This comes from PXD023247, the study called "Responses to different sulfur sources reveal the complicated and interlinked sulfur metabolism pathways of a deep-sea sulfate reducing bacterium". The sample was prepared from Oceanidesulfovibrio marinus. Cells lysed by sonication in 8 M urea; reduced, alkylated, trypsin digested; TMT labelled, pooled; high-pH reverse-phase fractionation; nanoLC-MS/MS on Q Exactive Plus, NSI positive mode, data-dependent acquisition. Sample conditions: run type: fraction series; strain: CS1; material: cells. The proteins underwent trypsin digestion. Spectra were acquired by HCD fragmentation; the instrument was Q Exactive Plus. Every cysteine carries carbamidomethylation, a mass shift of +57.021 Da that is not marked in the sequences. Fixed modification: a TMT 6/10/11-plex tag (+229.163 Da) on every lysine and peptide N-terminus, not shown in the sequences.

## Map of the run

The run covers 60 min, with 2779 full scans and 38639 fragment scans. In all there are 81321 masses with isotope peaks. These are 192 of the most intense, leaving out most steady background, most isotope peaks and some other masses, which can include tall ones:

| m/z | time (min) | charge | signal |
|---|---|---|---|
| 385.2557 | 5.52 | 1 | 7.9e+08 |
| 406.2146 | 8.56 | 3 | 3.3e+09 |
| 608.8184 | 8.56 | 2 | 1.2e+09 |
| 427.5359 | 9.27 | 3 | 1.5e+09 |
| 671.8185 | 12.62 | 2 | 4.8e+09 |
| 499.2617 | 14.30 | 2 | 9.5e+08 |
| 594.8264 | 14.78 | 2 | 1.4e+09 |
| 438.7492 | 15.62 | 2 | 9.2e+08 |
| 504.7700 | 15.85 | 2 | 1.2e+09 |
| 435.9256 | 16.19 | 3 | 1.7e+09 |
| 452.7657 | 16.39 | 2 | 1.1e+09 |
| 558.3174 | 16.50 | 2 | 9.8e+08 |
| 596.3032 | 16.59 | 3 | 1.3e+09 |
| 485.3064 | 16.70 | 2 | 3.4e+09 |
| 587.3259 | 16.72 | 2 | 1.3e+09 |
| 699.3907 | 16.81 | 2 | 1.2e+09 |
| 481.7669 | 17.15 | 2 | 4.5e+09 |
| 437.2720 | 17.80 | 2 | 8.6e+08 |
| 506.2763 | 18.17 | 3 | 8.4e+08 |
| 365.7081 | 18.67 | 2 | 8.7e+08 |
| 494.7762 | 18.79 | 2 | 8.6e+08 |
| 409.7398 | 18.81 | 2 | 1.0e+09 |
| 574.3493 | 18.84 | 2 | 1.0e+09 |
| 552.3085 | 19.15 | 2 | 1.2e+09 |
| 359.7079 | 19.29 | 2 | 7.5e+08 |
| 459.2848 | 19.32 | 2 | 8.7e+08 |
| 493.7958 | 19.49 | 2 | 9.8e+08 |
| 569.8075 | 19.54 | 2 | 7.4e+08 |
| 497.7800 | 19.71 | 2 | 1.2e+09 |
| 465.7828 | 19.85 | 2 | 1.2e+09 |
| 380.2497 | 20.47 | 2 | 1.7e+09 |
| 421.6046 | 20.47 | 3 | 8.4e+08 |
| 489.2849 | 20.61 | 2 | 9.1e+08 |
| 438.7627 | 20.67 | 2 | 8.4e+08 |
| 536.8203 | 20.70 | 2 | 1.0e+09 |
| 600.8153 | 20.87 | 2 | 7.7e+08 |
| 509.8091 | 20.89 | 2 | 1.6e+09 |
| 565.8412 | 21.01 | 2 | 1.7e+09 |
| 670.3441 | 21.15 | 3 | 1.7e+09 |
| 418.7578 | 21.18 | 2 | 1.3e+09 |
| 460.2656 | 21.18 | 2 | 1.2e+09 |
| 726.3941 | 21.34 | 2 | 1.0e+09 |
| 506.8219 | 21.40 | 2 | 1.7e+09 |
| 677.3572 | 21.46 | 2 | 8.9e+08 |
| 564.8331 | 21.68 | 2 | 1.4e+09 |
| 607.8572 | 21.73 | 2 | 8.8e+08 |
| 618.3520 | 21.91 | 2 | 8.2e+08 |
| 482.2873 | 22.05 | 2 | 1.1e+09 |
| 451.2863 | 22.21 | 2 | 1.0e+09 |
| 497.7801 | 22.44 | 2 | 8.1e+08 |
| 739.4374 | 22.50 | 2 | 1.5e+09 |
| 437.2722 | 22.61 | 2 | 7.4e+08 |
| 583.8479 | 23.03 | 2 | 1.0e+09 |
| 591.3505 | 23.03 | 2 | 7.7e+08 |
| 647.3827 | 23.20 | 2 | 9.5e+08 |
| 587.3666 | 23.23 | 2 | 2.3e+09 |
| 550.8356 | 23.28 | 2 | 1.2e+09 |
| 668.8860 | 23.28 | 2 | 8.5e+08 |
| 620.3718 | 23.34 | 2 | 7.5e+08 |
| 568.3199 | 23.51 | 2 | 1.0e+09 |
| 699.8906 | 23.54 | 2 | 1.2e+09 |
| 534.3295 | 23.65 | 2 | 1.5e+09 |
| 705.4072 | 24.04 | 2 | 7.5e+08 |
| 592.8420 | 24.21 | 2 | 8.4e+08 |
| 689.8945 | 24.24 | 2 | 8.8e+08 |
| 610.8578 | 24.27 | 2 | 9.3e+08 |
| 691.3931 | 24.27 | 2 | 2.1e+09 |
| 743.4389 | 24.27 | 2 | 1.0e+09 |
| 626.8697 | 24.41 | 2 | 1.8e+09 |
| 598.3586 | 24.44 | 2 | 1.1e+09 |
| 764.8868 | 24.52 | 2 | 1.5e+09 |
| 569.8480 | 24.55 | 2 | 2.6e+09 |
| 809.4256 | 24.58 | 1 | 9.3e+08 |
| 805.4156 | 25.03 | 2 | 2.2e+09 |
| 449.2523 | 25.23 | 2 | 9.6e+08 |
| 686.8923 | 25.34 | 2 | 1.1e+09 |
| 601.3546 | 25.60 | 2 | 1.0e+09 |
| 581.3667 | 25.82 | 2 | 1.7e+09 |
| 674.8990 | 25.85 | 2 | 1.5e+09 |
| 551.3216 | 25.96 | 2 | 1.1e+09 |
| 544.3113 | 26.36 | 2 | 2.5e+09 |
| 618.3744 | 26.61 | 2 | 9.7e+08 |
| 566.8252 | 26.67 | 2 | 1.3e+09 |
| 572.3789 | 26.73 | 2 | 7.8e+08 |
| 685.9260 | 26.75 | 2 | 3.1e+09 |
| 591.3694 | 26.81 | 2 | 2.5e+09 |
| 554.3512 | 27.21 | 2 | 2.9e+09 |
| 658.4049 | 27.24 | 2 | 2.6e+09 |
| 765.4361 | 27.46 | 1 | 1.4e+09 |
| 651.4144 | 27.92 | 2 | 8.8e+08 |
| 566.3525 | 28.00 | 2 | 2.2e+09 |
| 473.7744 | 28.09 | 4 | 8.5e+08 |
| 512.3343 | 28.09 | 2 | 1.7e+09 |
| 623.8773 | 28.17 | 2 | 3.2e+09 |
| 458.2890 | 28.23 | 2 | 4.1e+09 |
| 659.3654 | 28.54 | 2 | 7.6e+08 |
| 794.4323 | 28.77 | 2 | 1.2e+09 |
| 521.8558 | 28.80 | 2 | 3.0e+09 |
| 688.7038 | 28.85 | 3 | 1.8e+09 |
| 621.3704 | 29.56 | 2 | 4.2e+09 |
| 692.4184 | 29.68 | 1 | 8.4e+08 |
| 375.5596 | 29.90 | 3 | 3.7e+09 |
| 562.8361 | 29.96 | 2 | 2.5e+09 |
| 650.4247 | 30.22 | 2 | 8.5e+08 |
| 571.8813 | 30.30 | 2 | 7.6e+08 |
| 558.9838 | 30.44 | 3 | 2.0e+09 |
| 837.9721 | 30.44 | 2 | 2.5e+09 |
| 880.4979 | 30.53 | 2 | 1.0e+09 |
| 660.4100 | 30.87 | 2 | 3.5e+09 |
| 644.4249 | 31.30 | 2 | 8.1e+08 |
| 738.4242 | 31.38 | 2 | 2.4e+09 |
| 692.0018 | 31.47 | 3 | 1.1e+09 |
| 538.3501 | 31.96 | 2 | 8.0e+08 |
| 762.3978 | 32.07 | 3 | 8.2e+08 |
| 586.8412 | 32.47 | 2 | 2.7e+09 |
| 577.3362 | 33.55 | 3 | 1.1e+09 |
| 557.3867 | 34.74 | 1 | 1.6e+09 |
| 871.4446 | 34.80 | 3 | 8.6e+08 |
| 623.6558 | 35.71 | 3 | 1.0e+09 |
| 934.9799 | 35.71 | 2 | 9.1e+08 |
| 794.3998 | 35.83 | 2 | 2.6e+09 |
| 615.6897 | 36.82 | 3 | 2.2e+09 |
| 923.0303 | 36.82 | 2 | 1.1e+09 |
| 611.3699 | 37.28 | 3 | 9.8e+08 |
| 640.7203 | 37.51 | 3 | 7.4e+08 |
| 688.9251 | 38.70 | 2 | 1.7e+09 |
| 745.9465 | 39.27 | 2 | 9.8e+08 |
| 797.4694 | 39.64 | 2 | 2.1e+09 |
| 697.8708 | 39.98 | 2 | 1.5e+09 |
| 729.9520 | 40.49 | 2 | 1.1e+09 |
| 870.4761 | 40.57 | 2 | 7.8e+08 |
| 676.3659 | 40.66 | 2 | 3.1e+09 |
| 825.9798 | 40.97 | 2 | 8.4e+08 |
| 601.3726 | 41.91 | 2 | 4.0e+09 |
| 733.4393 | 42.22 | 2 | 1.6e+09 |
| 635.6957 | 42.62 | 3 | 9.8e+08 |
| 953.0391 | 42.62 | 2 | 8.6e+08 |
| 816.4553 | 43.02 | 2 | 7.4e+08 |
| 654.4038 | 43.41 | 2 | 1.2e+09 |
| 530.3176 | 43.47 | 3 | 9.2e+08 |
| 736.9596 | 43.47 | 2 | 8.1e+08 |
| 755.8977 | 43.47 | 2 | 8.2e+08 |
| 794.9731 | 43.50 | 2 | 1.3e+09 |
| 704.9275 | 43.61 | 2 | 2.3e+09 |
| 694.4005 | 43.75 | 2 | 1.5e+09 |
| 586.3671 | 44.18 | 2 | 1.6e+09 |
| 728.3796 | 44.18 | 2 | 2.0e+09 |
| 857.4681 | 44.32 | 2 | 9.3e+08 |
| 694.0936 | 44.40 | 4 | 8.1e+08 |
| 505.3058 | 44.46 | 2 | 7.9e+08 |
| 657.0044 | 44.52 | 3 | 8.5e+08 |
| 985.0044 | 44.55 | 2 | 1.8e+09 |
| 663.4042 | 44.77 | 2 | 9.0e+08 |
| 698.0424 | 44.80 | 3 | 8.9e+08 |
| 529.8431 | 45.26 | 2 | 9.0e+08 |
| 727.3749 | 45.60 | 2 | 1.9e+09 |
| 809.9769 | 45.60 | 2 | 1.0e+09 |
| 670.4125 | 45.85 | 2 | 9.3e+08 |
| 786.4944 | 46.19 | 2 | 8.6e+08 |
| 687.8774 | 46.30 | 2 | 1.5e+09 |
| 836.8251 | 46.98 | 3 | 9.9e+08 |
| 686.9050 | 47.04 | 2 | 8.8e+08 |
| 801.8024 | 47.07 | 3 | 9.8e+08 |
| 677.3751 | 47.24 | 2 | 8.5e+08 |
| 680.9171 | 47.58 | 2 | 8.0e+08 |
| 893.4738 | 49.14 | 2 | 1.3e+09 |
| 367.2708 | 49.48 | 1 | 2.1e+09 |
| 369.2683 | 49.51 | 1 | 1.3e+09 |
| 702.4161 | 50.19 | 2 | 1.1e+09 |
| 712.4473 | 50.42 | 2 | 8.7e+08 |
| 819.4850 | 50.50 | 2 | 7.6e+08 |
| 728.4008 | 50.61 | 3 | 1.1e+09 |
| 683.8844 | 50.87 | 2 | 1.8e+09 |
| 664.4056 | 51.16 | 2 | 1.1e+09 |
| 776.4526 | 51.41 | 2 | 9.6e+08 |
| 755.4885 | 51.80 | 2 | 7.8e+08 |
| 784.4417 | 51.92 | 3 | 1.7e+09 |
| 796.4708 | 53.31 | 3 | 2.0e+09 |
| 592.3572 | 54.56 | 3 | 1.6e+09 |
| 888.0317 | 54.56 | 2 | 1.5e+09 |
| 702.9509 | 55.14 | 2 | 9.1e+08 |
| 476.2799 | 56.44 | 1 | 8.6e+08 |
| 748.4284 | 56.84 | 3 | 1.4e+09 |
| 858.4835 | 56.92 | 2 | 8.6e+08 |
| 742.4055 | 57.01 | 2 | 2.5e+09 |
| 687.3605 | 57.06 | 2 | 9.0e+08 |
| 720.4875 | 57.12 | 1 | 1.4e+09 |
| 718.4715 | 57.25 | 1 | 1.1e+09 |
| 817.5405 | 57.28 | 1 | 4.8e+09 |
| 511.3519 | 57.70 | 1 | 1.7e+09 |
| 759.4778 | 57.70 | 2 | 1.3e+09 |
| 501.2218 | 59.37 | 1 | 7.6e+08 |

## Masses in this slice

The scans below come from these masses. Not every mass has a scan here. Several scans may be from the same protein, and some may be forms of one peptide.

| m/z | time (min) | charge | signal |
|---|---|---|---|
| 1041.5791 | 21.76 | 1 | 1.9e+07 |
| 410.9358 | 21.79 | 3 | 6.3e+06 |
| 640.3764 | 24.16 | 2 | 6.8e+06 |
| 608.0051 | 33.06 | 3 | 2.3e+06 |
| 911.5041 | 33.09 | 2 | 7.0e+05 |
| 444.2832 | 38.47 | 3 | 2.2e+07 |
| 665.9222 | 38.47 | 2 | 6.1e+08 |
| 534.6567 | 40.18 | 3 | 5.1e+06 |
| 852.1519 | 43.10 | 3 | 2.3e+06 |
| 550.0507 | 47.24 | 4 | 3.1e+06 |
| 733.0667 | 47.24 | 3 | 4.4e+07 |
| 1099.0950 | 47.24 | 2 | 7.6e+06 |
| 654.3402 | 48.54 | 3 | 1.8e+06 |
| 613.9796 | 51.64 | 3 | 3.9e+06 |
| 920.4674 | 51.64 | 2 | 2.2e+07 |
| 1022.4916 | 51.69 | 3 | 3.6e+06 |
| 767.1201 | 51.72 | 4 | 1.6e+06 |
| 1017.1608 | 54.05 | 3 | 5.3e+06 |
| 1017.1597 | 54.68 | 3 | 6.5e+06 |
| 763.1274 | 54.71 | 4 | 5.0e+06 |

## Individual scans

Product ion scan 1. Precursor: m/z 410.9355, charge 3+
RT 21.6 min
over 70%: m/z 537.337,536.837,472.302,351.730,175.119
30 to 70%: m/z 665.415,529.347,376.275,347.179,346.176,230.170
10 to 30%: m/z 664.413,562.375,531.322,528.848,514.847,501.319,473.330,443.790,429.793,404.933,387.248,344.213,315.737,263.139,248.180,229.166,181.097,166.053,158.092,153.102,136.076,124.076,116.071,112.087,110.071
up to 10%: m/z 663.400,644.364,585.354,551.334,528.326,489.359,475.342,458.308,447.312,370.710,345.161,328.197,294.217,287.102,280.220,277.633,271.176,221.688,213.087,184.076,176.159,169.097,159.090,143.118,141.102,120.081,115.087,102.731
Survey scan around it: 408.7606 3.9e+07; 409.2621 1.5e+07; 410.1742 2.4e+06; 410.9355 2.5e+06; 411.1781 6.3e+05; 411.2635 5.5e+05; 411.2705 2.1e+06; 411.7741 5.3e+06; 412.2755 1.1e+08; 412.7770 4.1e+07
Candidates, best first:
* KDIAGLR, 90%
Source protein: Rho termination factor, N-terminal domain (DQK91_04380, A0A6P1ZP84)
Fragment ions: 175.119 (y1), 472.302 (b5++), 351.730 (b2++), 230.170 (cleaved tag), 529.347 (y5), 158.092 (y1-NH3), 528.848 (b6++), 443.790 (b4++), 404.933 (prec-H2O+++), 112.087 (immonium R-NH3), 328.197 (y3-NH3), 294.217 (b1++), 271.176 (y2-NH3)

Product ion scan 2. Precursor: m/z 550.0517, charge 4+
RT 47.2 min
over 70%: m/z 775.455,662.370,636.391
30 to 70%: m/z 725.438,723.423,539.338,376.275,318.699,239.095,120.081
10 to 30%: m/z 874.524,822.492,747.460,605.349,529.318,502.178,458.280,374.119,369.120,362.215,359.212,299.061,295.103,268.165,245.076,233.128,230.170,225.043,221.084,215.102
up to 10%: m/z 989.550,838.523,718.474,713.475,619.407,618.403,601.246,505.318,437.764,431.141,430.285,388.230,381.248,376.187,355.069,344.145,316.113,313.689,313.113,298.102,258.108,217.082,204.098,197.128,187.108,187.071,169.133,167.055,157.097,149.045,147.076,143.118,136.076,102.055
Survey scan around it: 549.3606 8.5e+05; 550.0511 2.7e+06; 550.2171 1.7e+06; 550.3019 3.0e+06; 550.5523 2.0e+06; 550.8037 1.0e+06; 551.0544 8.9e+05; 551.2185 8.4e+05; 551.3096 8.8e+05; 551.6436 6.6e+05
Candidates, best first:
* EVFGIVDEEGAVSPYK, 99%
Source protein: Rho termination factor, N-terminal domain (DQK91_04380, A0A6P1ZP84)
Fragment ions: 662.370 (b4), 636.391 (y3), 775.455 (b5), 318.699 (y3++), 376.275 (y1), 539.338 (y2), 723.423 (y4), 120.081 (immonium F), 245.076 (internal DE), 458.280 (b2), 874.524 (b6), 605.349 (b3), 747.460 (a5), 362.215 (y4++), 215.102 (internal VD), 230.170 (cleaved tag), 359.212 (b1), 374.119 (internal DEE), 822.492 (y5), 136.076 (immonium Y), 431.141 (internal DEEG), 989.550 (b7), 187.108 (internal VS), 102.055 (immonium E), 217.082 (internal DE-CO), 344.145 (internal VDE), 258.108 (internal EGA), 187.071 (internal EG), 298.102 (internal EEG-H2O), 316.113 (internal EEG), 430.285 (a2)

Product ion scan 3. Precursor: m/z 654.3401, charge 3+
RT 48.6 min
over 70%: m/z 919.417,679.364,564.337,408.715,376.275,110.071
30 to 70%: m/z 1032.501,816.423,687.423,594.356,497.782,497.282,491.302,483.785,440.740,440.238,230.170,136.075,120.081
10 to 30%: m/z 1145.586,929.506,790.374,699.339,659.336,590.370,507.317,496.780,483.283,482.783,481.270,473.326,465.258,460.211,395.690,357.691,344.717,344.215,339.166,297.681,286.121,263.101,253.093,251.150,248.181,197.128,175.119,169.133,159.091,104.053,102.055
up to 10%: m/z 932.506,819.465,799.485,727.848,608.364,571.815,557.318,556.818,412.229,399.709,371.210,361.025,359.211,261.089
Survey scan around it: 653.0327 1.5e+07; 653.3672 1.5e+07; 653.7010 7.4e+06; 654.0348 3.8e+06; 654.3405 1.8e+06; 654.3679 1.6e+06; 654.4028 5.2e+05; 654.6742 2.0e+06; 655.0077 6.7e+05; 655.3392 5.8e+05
Candidates, best first:
* ENWMEILHDGMK, 99%
Source protein: (Fe-S)-binding protein (DQK91_17340, A0A6P1ZEM3)
Fragment ions: 110.071 (immonium H), 679.364 (y4), 376.275 (y1), 564.337 (y3), 408.715 (y5++), 919.417 (b5), 230.170 (cleaved tag), 816.423 (y5), 1032.501 (b6), 1145.586 (b7), 659.336 (b3), 159.091 (immonium W), 104.053 (immonium M), 253.093 (internal HD), 790.374 (b4), 465.258 (y6++), 699.339 (b9++), 929.506 (y6), 102.055 (immonium E), 251.150 (internal LH), 507.317 (y2), 727.848 (b10++), 359.211 (b1), 399.709 (y5-H2O++), 261.089 (internal ME)

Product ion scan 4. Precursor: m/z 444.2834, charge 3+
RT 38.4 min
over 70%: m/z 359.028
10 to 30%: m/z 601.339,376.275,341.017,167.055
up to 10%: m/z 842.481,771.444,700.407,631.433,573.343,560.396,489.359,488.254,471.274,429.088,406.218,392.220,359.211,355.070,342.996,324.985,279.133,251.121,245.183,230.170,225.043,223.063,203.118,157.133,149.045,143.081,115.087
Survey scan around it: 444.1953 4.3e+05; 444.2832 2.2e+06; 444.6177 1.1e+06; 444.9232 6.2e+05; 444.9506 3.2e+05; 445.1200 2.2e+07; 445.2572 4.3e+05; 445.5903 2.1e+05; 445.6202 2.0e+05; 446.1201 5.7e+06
Candidates, best first:
* EELVAAIK, 99%
Source protein: Rho termination factor, N-terminal domain (DQK91_04380, A0A6P1ZP84)
Fragment ions: 376.275 (y1), 601.339 (b3), 489.359 (y2), 700.407 (b4), 488.254 (b2), 560.396 (y3), 771.444 (b5), 631.433 (y4), 230.170 (cleaved tag), 842.481 (b6), 359.211 (b1), 245.183 (y2++), 573.343 (a3)

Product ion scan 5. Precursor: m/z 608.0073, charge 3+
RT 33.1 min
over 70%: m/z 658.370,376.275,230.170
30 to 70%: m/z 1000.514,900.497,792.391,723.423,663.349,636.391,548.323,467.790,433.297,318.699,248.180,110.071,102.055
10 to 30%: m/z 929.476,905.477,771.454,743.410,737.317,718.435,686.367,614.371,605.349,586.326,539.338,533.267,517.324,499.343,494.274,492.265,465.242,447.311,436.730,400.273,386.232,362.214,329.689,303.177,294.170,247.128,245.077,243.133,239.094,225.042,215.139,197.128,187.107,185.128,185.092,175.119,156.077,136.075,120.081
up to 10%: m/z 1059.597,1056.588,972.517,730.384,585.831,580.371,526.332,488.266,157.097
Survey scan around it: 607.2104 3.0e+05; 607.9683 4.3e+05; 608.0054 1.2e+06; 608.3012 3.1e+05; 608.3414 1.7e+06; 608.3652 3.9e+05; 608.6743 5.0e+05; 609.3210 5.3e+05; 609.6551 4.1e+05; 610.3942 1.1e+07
Compared with scan 2, the neutral mass is about 375.18 Da lighter. Recurring here: that scan's y1, y2, y3, y3++, y4 and y4++. Shifted by that mass: scan 2's b5 to 400.273 (b2 here), b6 to 499.343 (b3 here), b7 to 614.371 (b4 here).
Candidates, best first:
* GIVDEEGAVSPYK, 99%
Source protein: Rho termination factor, N-terminal domain (DQK91_04380, A0A6P1ZP84)
Fragment ions: 376.275 (y1), 230.170 (cleaved tag), 636.391 (y3), 723.423 (y4), 102.055 (immonium E), 318.699 (y3++), 1000.514 (b8), 136.075 (immonium Y), 929.476 (b7), 539.338 (y2), 614.371 (b4), 499.343 (b3), 743.410 (b5), 362.214 (y4++), 400.273 (b2), 972.517 (a8)

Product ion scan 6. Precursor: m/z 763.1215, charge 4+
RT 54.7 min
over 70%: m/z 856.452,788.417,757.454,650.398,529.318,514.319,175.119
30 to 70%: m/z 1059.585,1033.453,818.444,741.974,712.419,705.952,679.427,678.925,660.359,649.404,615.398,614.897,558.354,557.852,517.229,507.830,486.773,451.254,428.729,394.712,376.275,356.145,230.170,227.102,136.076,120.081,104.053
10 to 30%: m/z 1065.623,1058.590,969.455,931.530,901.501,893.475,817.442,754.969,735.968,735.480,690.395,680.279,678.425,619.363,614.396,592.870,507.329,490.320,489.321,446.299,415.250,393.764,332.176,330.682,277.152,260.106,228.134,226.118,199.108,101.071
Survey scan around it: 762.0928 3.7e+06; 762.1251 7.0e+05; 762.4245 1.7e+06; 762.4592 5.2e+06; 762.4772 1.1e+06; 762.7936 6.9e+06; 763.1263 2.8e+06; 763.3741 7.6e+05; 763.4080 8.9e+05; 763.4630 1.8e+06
Candidates, best first:
* ANVPTPEELLNIDYSMPQQGWM[+15.9949]DR, 90%
Source protein: (Fe-S)-binding protein (DQK91_17340, A0A6P1ZEM3)
Fragment ions: 175.119 (y1), 514.319 (b3), 712.419 (b5), 230.170 (cleaved tag), 104.053 (immonium M), 136.076 (immonium Y), 517.229 (y8++), 1033.453 (y8), 101.071 (immonium Q), 969.455 (y8-CH4SO), 680.279 (y5), 415.250 (b2)

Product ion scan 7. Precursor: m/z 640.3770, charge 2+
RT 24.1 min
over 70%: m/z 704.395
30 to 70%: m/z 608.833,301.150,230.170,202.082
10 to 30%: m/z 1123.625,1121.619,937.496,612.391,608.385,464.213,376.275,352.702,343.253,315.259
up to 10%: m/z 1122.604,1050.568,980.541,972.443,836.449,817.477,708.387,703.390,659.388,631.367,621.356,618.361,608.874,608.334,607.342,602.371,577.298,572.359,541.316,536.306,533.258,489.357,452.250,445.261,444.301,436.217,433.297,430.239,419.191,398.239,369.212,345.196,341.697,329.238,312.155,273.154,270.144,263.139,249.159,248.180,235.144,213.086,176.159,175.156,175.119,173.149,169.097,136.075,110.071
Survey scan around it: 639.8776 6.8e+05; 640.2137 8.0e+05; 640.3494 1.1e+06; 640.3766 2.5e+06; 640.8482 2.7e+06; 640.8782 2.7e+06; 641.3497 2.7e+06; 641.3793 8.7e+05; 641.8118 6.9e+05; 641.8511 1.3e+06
Candidates, best first:
* ITGASGMGK, 99%
Source protein: Rho termination factor, N-terminal domain (DQK91_04380, A0A6P1ZP84)
Fragment ions: 230.170 (cleaved tag), 343.253 (b1), 376.275 (y1), 937.496 (y8), 315.259 (a1), 708.387 (y5), 631.367 (prec-H2O++), 836.449 (y7), 433.297 (y2), 444.301 (b2), 572.359 (b4), 621.356 (y4), 659.388 (b5)

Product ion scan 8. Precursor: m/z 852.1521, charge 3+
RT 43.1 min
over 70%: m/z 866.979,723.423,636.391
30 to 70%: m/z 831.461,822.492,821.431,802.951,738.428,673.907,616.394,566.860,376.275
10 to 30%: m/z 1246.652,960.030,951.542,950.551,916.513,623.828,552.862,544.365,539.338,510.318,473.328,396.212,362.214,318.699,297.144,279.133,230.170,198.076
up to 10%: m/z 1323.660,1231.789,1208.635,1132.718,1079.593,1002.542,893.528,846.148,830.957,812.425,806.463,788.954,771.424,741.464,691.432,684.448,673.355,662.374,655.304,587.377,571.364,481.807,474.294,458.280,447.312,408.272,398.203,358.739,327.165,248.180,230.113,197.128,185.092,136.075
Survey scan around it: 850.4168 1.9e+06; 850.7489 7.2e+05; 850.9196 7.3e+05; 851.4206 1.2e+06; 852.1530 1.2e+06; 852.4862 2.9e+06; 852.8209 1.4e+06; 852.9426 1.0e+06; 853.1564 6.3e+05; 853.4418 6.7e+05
Relative to scan 2, this peptide measures about 357.26 Da heavier. Recurring here: that scan's y1, y2, y3, y3++, y4, y4++ and y5. Shifted by that mass: scan 2's b5 to 1132.718 (b6 here), b6 to 1231.789 (b7 here).
Candidates, best first:
* KEVFGIVDEEGAVSPYK, 99%
Source protein: Rho termination factor, N-terminal domain (DQK91_04380, A0A6P1ZP84)
Fragment ions: 723.423 (y4), 636.391 (y3), 866.979 (b12++), 673.907 (b8++), 831.461 (b11++), 566.860 (b6++), 376.275 (y1), 802.951 (b10++), 738.428 (b9++), 616.394 (b7++), 822.492 (y5), 916.513 (b13++), 230.170 (cleaved tag), 318.699 (y3++), 950.551 (y7), 510.318 (b5++), 539.338 (y2), 960.030 (b14++), 362.214 (y4++), 481.807 (b4++), 1132.718 (b6), 358.739 (b2++), 846.148 (prec-H2O+++), 893.528 (y6), 1079.593 (y8), 1323.660 (y10), 408.272 (b3++), 1208.635 (y9), 185.092 (internal SP), 136.075 (immonium Y), 1231.789 (b7)

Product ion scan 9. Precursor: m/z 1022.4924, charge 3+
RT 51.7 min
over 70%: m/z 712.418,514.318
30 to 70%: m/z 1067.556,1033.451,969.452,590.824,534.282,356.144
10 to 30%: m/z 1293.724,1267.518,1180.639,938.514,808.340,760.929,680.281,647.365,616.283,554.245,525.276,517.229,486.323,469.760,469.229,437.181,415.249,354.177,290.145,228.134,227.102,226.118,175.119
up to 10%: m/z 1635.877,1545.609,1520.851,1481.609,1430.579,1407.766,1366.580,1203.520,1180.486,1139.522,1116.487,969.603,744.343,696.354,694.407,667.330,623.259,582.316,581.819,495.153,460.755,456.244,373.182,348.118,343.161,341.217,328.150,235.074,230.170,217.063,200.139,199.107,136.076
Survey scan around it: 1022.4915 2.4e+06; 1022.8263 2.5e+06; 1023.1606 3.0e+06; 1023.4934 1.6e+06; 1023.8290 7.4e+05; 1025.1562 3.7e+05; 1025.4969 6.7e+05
Compared with scan 6, this peptide measures about 16.00 Da heavier. Recurring here: that scan's b2, b3, b5, y1, y5, y8 and y8++.
Candidates, best first:
* ANVPTPEELLNIDYSM[+15.9949]PQQGWM[+15.9949]DR, 99%
Source protein: (Fe-S)-binding protein (DQK91_17340, A0A6P1ZEM3)
Fragment ions: 712.418 (b5), 514.318 (b3), 1033.451 (y8), 356.144 (internal PEE), 1067.556 (b8), 969.452 (y8-CH4SO), 680.281 (y5), 1180.639 (b9), 517.229 (y8++), 228.134 (internal LN), 175.119 (y1), 227.102 (internal PE), 226.118 (internal PQ), 1293.724 (b10), 486.323 (a3), 437.181 (y3), 938.514 (b7), 469.229 (internal PEEL), 415.249 (b2), 554.245 (internal PTPEE), 354.177 (internal PQQ), 808.340 (y6), 290.145 (y2), 1267.518 (y10), 616.283 (y5-CH4SO), 200.139 (internal LN-CO), 1203.520 (y10-CH4SO), 1481.609 (y12-CH4SO), 343.161 (internal NID), 1407.766 (b11), 136.076 (immonium Y), 694.407 (b5-H2O), 341.217 (internal LLN), 1545.609 (y12), 582.316 (internal PEELL), 696.354 (internal PEELLN), 667.330 (internal PTPEEL), 328.150 (internal TPE), 1116.487 (y9-CH4SO), 623.259 (y4), 1180.486 (y9), 744.343 (y6-CH4SO), 1366.580 (y11-CH4SO), 1520.851 (b12), 230.170 (cleaved tag), 1430.579 (y11), 217.063 (internal SM[+15.9949]-H2O), 235.074 (internal SM[+15.9949]), 456.244 (internal LNID), 373.182 (y3-CH4SO), 199.107 (internal PT), 1635.877 (b13)

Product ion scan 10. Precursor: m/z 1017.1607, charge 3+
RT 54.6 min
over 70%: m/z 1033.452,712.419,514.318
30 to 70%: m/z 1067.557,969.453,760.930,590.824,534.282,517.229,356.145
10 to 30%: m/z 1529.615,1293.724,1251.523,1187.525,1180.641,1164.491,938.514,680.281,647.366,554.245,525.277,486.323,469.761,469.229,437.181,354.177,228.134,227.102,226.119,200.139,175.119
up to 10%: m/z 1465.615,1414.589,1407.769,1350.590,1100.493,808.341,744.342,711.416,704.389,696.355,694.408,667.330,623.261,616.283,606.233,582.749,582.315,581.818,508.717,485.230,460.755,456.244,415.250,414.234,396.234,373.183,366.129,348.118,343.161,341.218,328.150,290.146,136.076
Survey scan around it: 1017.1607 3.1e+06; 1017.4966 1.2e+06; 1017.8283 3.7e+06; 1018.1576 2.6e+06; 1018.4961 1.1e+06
Same neutral mass as scan 6, at another charge and at about the same time. Recurring here: that scan's b2, b3, b5, y1, y5, y8 and y8++.
Candidates, best first:
* ANVPTPEELLNIDYSMPQQGWM[+15.9949]DR, 99%
Source protein: (Fe-S)-binding protein (DQK91_17340, A0A6P1ZEM3)
Fragment ions: 712.419 (b5), 1033.452 (y8), 514.318 (b3), 356.145 (internal PEE), 1067.557 (b8), 969.453 (y8-CH4SO), 517.229 (y8++), 1180.641 (b9), 228.134 (internal LN), 680.281 (y5), 1293.724 (b10), 226.119 (internal PQ), 1251.523 (y10), 175.119 (y1), 469.229 (internal PEEL), 554.245 (internal PTPEE), 227.102 (internal PE), 1529.615 (y12), 938.514 (b7), 1164.491 (y9), 200.139 (internal LN-CO), 354.177 (internal PQQ), 1187.525 (y10-CH4SO), 437.181 (y3), 486.323 (a3), 343.161 (internal NID), 415.250 (b2), 341.218 (internal LLN), 808.341 (y6), 1465.615 (y12-CH4SO), 696.355 (internal PEELLN), 1407.769 (b11), 290.146 (y2), 1100.493 (y9-CH4SO), 136.076 (immonium Y), 1414.589 (y11), 582.315 (internal PEELL), 694.408 (b5-H2O), 616.283 (y5-CH4SO), 1350.590 (y11-CH4SO), 582.749 (y9++), 667.330 (internal PTPEEL), 623.261 (y4), 456.244 (internal LNID), 485.230 (y8-CH4SO++), 606.233 (y4-NH3), 328.150 (internal TPE), 373.183 (y3-CH4SO), 744.342 (y6-CH4SO), 366.129 (internal DYS), 348.118 (internal DYS-H2O), 508.717 (y8-NH3++)

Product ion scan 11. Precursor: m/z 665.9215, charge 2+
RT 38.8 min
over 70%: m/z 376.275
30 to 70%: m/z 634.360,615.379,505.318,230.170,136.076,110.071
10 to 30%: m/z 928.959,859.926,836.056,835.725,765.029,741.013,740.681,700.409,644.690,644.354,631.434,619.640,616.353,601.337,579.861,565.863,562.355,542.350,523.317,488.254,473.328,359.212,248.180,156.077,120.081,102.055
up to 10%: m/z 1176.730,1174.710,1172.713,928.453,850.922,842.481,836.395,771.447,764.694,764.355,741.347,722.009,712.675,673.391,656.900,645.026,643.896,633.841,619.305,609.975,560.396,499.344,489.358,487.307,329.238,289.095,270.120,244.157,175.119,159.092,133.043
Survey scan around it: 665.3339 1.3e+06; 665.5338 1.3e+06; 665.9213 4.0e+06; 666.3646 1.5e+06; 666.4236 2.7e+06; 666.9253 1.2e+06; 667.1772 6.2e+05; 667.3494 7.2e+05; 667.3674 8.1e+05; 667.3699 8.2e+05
Same neutral mass as scan 4, at another charge and at about the same time. Shared peaks include scan 4's b3, b4, b5, b6, y1, y2, y3 and y4.
Candidates, best first:
* EELVAAIK, 99%
Source protein: Rho termination factor, N-terminal domain (DQK91_04380, A0A6P1ZP84)
Fragment ions: 376.275 (y1), 230.170 (cleaved tag), 631.434 (y4), 102.055 (immonium E), 488.254 (b2), 359.212 (b1), 601.337 (b3), 700.409 (b4), 771.447 (b5), 560.396 (y3), 489.358 (y2), 842.481 (b6)

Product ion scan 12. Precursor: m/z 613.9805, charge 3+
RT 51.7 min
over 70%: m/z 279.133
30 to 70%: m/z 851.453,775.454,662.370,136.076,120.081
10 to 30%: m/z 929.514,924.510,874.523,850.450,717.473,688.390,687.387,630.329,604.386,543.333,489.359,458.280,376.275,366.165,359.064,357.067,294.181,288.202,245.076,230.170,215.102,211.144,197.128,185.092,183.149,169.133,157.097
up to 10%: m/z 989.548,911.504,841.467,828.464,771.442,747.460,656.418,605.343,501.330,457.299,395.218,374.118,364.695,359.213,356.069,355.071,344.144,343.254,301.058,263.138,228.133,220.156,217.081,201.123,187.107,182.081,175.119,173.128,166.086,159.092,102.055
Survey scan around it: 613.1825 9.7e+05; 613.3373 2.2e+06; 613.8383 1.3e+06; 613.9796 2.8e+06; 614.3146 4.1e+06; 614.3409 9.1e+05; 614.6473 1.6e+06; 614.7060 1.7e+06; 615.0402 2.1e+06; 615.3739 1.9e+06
Compared with scan 2, the neutral mass is about 357.26 Da lighter. Recurring here: that scan's b1, b2, b3, b4, b5, b6 and b7. Moved by the same mass: scan 2's y2 to 182.081 (y1 here), y3 to 279.133 (y2 here), y4 to 366.165 (y3 here).
Candidates, best first:
* EVFGIVDEEGAVSPY, 99%
Source protein: Rho termination factor, N-terminal domain (DQK91_04380, A0A6P1ZP84)
Fragment ions: 279.133 (y2), 662.370 (b4), 775.454 (b5), 136.076 (immonium Y), 120.081 (immonium F), 874.523 (b6), 366.165 (y3), 230.170 (cleaved tag), 458.280 (b2), 102.055 (immonium E), 747.460 (a5), 989.548 (b7), 605.343 (b3), 359.213 (b1), 374.118 (internal DEE), 344.144 (internal VDE), 182.081 (y1), 228.133 (internal GAV)

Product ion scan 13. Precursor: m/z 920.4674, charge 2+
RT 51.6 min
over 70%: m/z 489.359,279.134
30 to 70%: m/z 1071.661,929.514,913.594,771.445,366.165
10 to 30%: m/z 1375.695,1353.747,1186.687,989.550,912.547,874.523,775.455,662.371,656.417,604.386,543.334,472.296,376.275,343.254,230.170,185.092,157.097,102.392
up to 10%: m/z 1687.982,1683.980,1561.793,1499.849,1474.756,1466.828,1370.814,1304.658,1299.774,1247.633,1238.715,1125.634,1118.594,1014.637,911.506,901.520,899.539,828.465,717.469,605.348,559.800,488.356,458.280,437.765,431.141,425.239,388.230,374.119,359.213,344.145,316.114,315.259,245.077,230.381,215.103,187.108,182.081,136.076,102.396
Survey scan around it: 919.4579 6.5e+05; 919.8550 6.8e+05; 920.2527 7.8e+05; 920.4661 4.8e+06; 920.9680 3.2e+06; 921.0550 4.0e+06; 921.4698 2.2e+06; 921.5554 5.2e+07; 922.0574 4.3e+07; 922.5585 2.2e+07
Same neutral mass as scan 12, in a different charge state and at about the same time. Shared peaks include scan 12's b3, b4, b5, b6, b7, y1, y2 and y3.
Candidates, best first:
* EVFGIVDEEGAVSPY, 99%
Source protein: Rho termination factor, N-terminal domain (DQK91_04380, A0A6P1ZP84)
Fragment ions: 279.134 (y2), 366.165 (y3), 230.170 (cleaved tag), 775.455 (b5), 874.523 (b6), 989.550 (b7), 1375.695 (b11), 662.371 (b4), 458.280 (b2), 1474.756 (b12), 605.348 (b3), 182.081 (y1), 1304.658 (b10), 431.141 (internal DEEG), 374.119 (internal DEE), 1118.594 (b8), 1247.633 (b9), 344.145 (internal VDE), 359.213 (b1), 136.076 (immonium Y), 316.114 (internal EEG), 1561.793 (b13)

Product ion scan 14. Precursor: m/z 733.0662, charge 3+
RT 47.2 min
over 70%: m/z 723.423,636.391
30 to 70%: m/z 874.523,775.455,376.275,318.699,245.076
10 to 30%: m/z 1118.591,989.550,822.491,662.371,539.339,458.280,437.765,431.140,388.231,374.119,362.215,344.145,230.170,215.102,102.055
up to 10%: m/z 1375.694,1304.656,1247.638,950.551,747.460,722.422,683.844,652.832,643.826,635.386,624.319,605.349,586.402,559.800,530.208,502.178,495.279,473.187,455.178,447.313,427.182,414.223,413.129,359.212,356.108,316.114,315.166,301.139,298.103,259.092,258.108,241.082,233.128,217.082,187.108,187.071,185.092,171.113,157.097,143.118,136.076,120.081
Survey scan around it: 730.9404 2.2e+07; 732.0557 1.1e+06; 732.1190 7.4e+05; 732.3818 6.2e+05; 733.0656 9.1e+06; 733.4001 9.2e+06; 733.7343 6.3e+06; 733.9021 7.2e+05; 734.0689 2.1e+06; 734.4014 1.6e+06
The same neutral mass as scan 2, at another charge and at about the same time. Recurring here: scan 2's b7, y1, y2, y3, y3++, y4, y4++ and y5.
Candidates, best first:
* EVFGIVDEEGAVSPYK, 99%
Source protein: Rho termination factor, N-terminal domain (DQK91_04380, A0A6P1ZP84)
Fragment ions: 636.391 (y3), 723.423 (y4), 775.455 (b5), 874.523 (b6), 376.275 (y1), 318.699 (y3++), 245.076 (internal DE), 662.371 (b4), 989.550 (b7), 539.339 (y2), 822.491 (y5), 215.102 (internal VD), 374.119 (internal DEE), 230.170 (cleaved tag), 431.140 (internal DEEG), 344.145 (internal VDE), 102.055 (immonium E), 458.280 (b2), 362.215 (y4++), 1118.591 (b8), 316.114 (internal EEG), 605.349 (b3), 187.108 (internal VS), 259.092 (internal EE), 950.551 (y7), 1375.694 (b11), 1304.656 (b10), 356.108 (internal DEE-H2O), 747.460 (a5), 298.103 (internal EEG-H2O), 136.076 (immonium Y), 187.071 (internal EG), 241.082 (internal EE-H2O), 157.097 (internal SP-CO), 217.082 (internal DE-CO), 1247.638 (b9), 185.092 (internal SP), 359.212 (b1), 473.187 (internal VDEE), 258.108 (internal EGA), 315.166 (internal GAVS), 171.113 (internal GI), 120.081 (immonium F), 143.118 (internal GI-CO)

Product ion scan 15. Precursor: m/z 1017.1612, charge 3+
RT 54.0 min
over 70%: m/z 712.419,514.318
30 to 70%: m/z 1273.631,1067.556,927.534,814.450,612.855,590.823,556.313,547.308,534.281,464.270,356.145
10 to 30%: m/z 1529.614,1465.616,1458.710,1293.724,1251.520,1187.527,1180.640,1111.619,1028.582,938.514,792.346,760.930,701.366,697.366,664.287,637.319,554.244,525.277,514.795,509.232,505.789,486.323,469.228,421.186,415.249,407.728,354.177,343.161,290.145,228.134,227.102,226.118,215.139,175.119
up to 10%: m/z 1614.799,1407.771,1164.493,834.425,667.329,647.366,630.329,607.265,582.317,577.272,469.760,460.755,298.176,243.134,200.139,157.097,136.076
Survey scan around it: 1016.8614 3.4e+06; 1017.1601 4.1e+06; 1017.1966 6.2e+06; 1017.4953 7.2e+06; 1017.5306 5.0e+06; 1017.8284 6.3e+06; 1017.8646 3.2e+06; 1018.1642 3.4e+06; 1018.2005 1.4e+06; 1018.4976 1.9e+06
The same precursor as scan 10. A modification may sit on another residue here, which would move the fragments between the two sites. Shared peaks include that scan's b9, b10, b11, y1, y2, y9, y10 and y12.
Candidates, best first:
* ANVPTPEELLNIDYSM[+15.9949]PQQGWMDR, 99%
Source protein: (Fe-S)-binding protein (DQK91_17340, A0A6P1ZEM3)
Fragment ions: 712.419 (b5), 514.318 (b3), 356.145 (internal PEE), 1067.556 (b8), 175.119 (y1), 664.287 (y5), 421.186 (y3), 1180.640 (b9), 290.145 (y2), 1529.614 (y12), 1251.520 (y10), 469.228 (internal PEEL), 1293.724 (b10), 938.514 (b7), 554.244 (internal PTPEE), 1465.616 (y12-CH4SO), 1187.527 (y10-CH4SO), 509.232 (y8++), 415.249 (b2), 792.346 (y6), 343.161 (internal NID), 354.177 (internal PQQ), 486.323 (a3), 607.265 (y4), 1164.493 (y9), 1407.771 (b11), 298.176 (internal VPT), 667.329 (internal PTPEEL), 136.076 (immonium Y), 582.317 (internal PEELL)

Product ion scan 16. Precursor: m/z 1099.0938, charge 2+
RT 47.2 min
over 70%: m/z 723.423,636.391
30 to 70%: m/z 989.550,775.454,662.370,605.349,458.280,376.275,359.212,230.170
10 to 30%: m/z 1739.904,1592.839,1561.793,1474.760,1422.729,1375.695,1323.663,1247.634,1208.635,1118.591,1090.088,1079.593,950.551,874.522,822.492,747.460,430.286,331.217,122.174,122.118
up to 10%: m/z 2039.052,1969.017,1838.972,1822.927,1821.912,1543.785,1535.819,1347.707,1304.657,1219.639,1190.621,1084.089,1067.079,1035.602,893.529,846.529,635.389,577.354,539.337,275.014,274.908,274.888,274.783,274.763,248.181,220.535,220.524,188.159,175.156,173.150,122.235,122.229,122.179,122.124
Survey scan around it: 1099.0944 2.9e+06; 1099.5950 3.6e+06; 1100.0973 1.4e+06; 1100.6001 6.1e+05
Same neutral mass as scan 14, in a different charge state and at about the same time. Recurring here: that scan's b10, b11, y1, y2, y3, y4, y5 and y7.
Candidates, best first:
* EVFGIVDEEGAVSPYK, 99%
Source protein: Rho termination factor, N-terminal domain (DQK91_04380, A0A6P1ZP84)
Fragment ions: 636.391 (y3), 723.423 (y4), 458.280 (b2), 359.212 (b1), 775.454 (b5), 376.275 (y1), 230.170 (cleaved tag), 989.550 (b7), 605.349 (b3), 662.370 (b4), 874.522 (b6), 950.551 (y7), 1208.635 (y9), 1474.760 (b12), 1422.729 (y11), 1323.663 (y10), 822.492 (y5), 1090.088 (prec-H2O++), 1247.634 (b9), 1561.793 (b13), 1375.695 (b11), 747.460 (a5), 430.286 (a2), 1118.591 (b8), 1079.593 (y8), 1739.904 (y14), 1592.839 (y13), 331.217 (a1), 893.529 (y6), 1304.657 (b10), 577.354 (a3), 1838.972 (y15), 1543.785 (b13-H2O), 539.337 (y2), 1535.819 (y12), 1190.621 (y9-H2O), 1822.927 (b15 isotope), 1821.912 (b15), 1347.707 (a11), 1219.639 (a9), 846.529 (a6)

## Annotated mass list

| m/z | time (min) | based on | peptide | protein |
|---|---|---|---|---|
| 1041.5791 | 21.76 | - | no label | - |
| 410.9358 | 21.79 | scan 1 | KDIAGLR | Rho termination factor, N-terminal domain (A0A6P1ZP84) |
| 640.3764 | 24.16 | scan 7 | ITGASGMGK | Rho termination factor, N-terminal domain (A0A6P1ZP84) |
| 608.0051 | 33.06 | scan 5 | GIVDEEGAVSPYK | Rho termination factor, N-terminal domain (A0A6P1ZP84) |
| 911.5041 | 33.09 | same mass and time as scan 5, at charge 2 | GIVDEEGAVSPYK | Rho termination factor, N-terminal domain (A0A6P1ZP84) |
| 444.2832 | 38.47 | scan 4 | EELVAAIK | Rho termination factor, N-terminal domain (A0A6P1ZP84) |
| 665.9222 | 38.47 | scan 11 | EELVAAIK | Rho termination factor, N-terminal domain (A0A6P1ZP84) |
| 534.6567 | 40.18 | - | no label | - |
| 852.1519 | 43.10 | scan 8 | KEVFGIVDEEGAVSPYK | Rho termination factor, N-terminal domain (A0A6P1ZP84) |
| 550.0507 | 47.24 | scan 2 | EVFGIVDEEGAVSPYK | Rho termination factor, N-terminal domain (A0A6P1ZP84) |
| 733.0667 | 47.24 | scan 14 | EVFGIVDEEGAVSPYK | Rho termination factor, N-terminal domain (A0A6P1ZP84) |
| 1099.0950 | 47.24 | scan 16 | EVFGIVDEEGAVSPYK | Rho termination factor, N-terminal domain (A0A6P1ZP84) |
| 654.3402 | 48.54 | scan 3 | ENWMEILHDGMK | (Fe-S)-binding protein (A0A6P1ZEM3) |
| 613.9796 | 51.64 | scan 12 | EVFGIVDEEGAVSPY | Rho termination factor, N-terminal domain (A0A6P1ZP84) |
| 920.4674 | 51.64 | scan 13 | EVFGIVDEEGAVSPY | Rho termination factor, N-terminal domain (A0A6P1ZP84) |
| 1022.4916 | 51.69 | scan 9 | ANVPTPEELLNIDYSM[+15.9949]PQQGWM[+15.9949]DR | (Fe-S)-binding protein (A0A6P1ZEM3) |
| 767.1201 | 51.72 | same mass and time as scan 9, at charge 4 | ANVPTPEELLNIDYSM[+15.9949]PQQGWM[+15.9949]DR | (Fe-S)-binding protein (A0A6P1ZEM3) |
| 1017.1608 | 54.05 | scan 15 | ANVPTPEELLNIDYSM[+15.9949]PQQGWMDR | (Fe-S)-binding protein (A0A6P1ZEM3) |
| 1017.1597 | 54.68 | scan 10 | ANVPTPEELLNIDYSMPQQGWM[+15.9949]DR | (Fe-S)-binding protein (A0A6P1ZEM3) |
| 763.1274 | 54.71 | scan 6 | ANVPTPEELLNIDYSMPQQGWM[+15.9949]DR | (Fe-S)-binding protein (A0A6P1ZEM3) |

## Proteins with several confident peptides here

- Scans 1, 2, 4, 5, 7, 8, 11, 12, 13, 14 and 16: 7 peptides of Rho termination factor, N-terminal domain (DQK91_04380, A0A6P1ZP84). These scans cover residues 17-49 and 57-63 of its 96 residues.
- Scans 3, 6, 9, 10 and 15: 2 peptides of (Fe-S)-binding protein (DQK91_17340, A0A6P1ZEM3). These scans cover residues 2-25 and 65-76 of its 535 residues.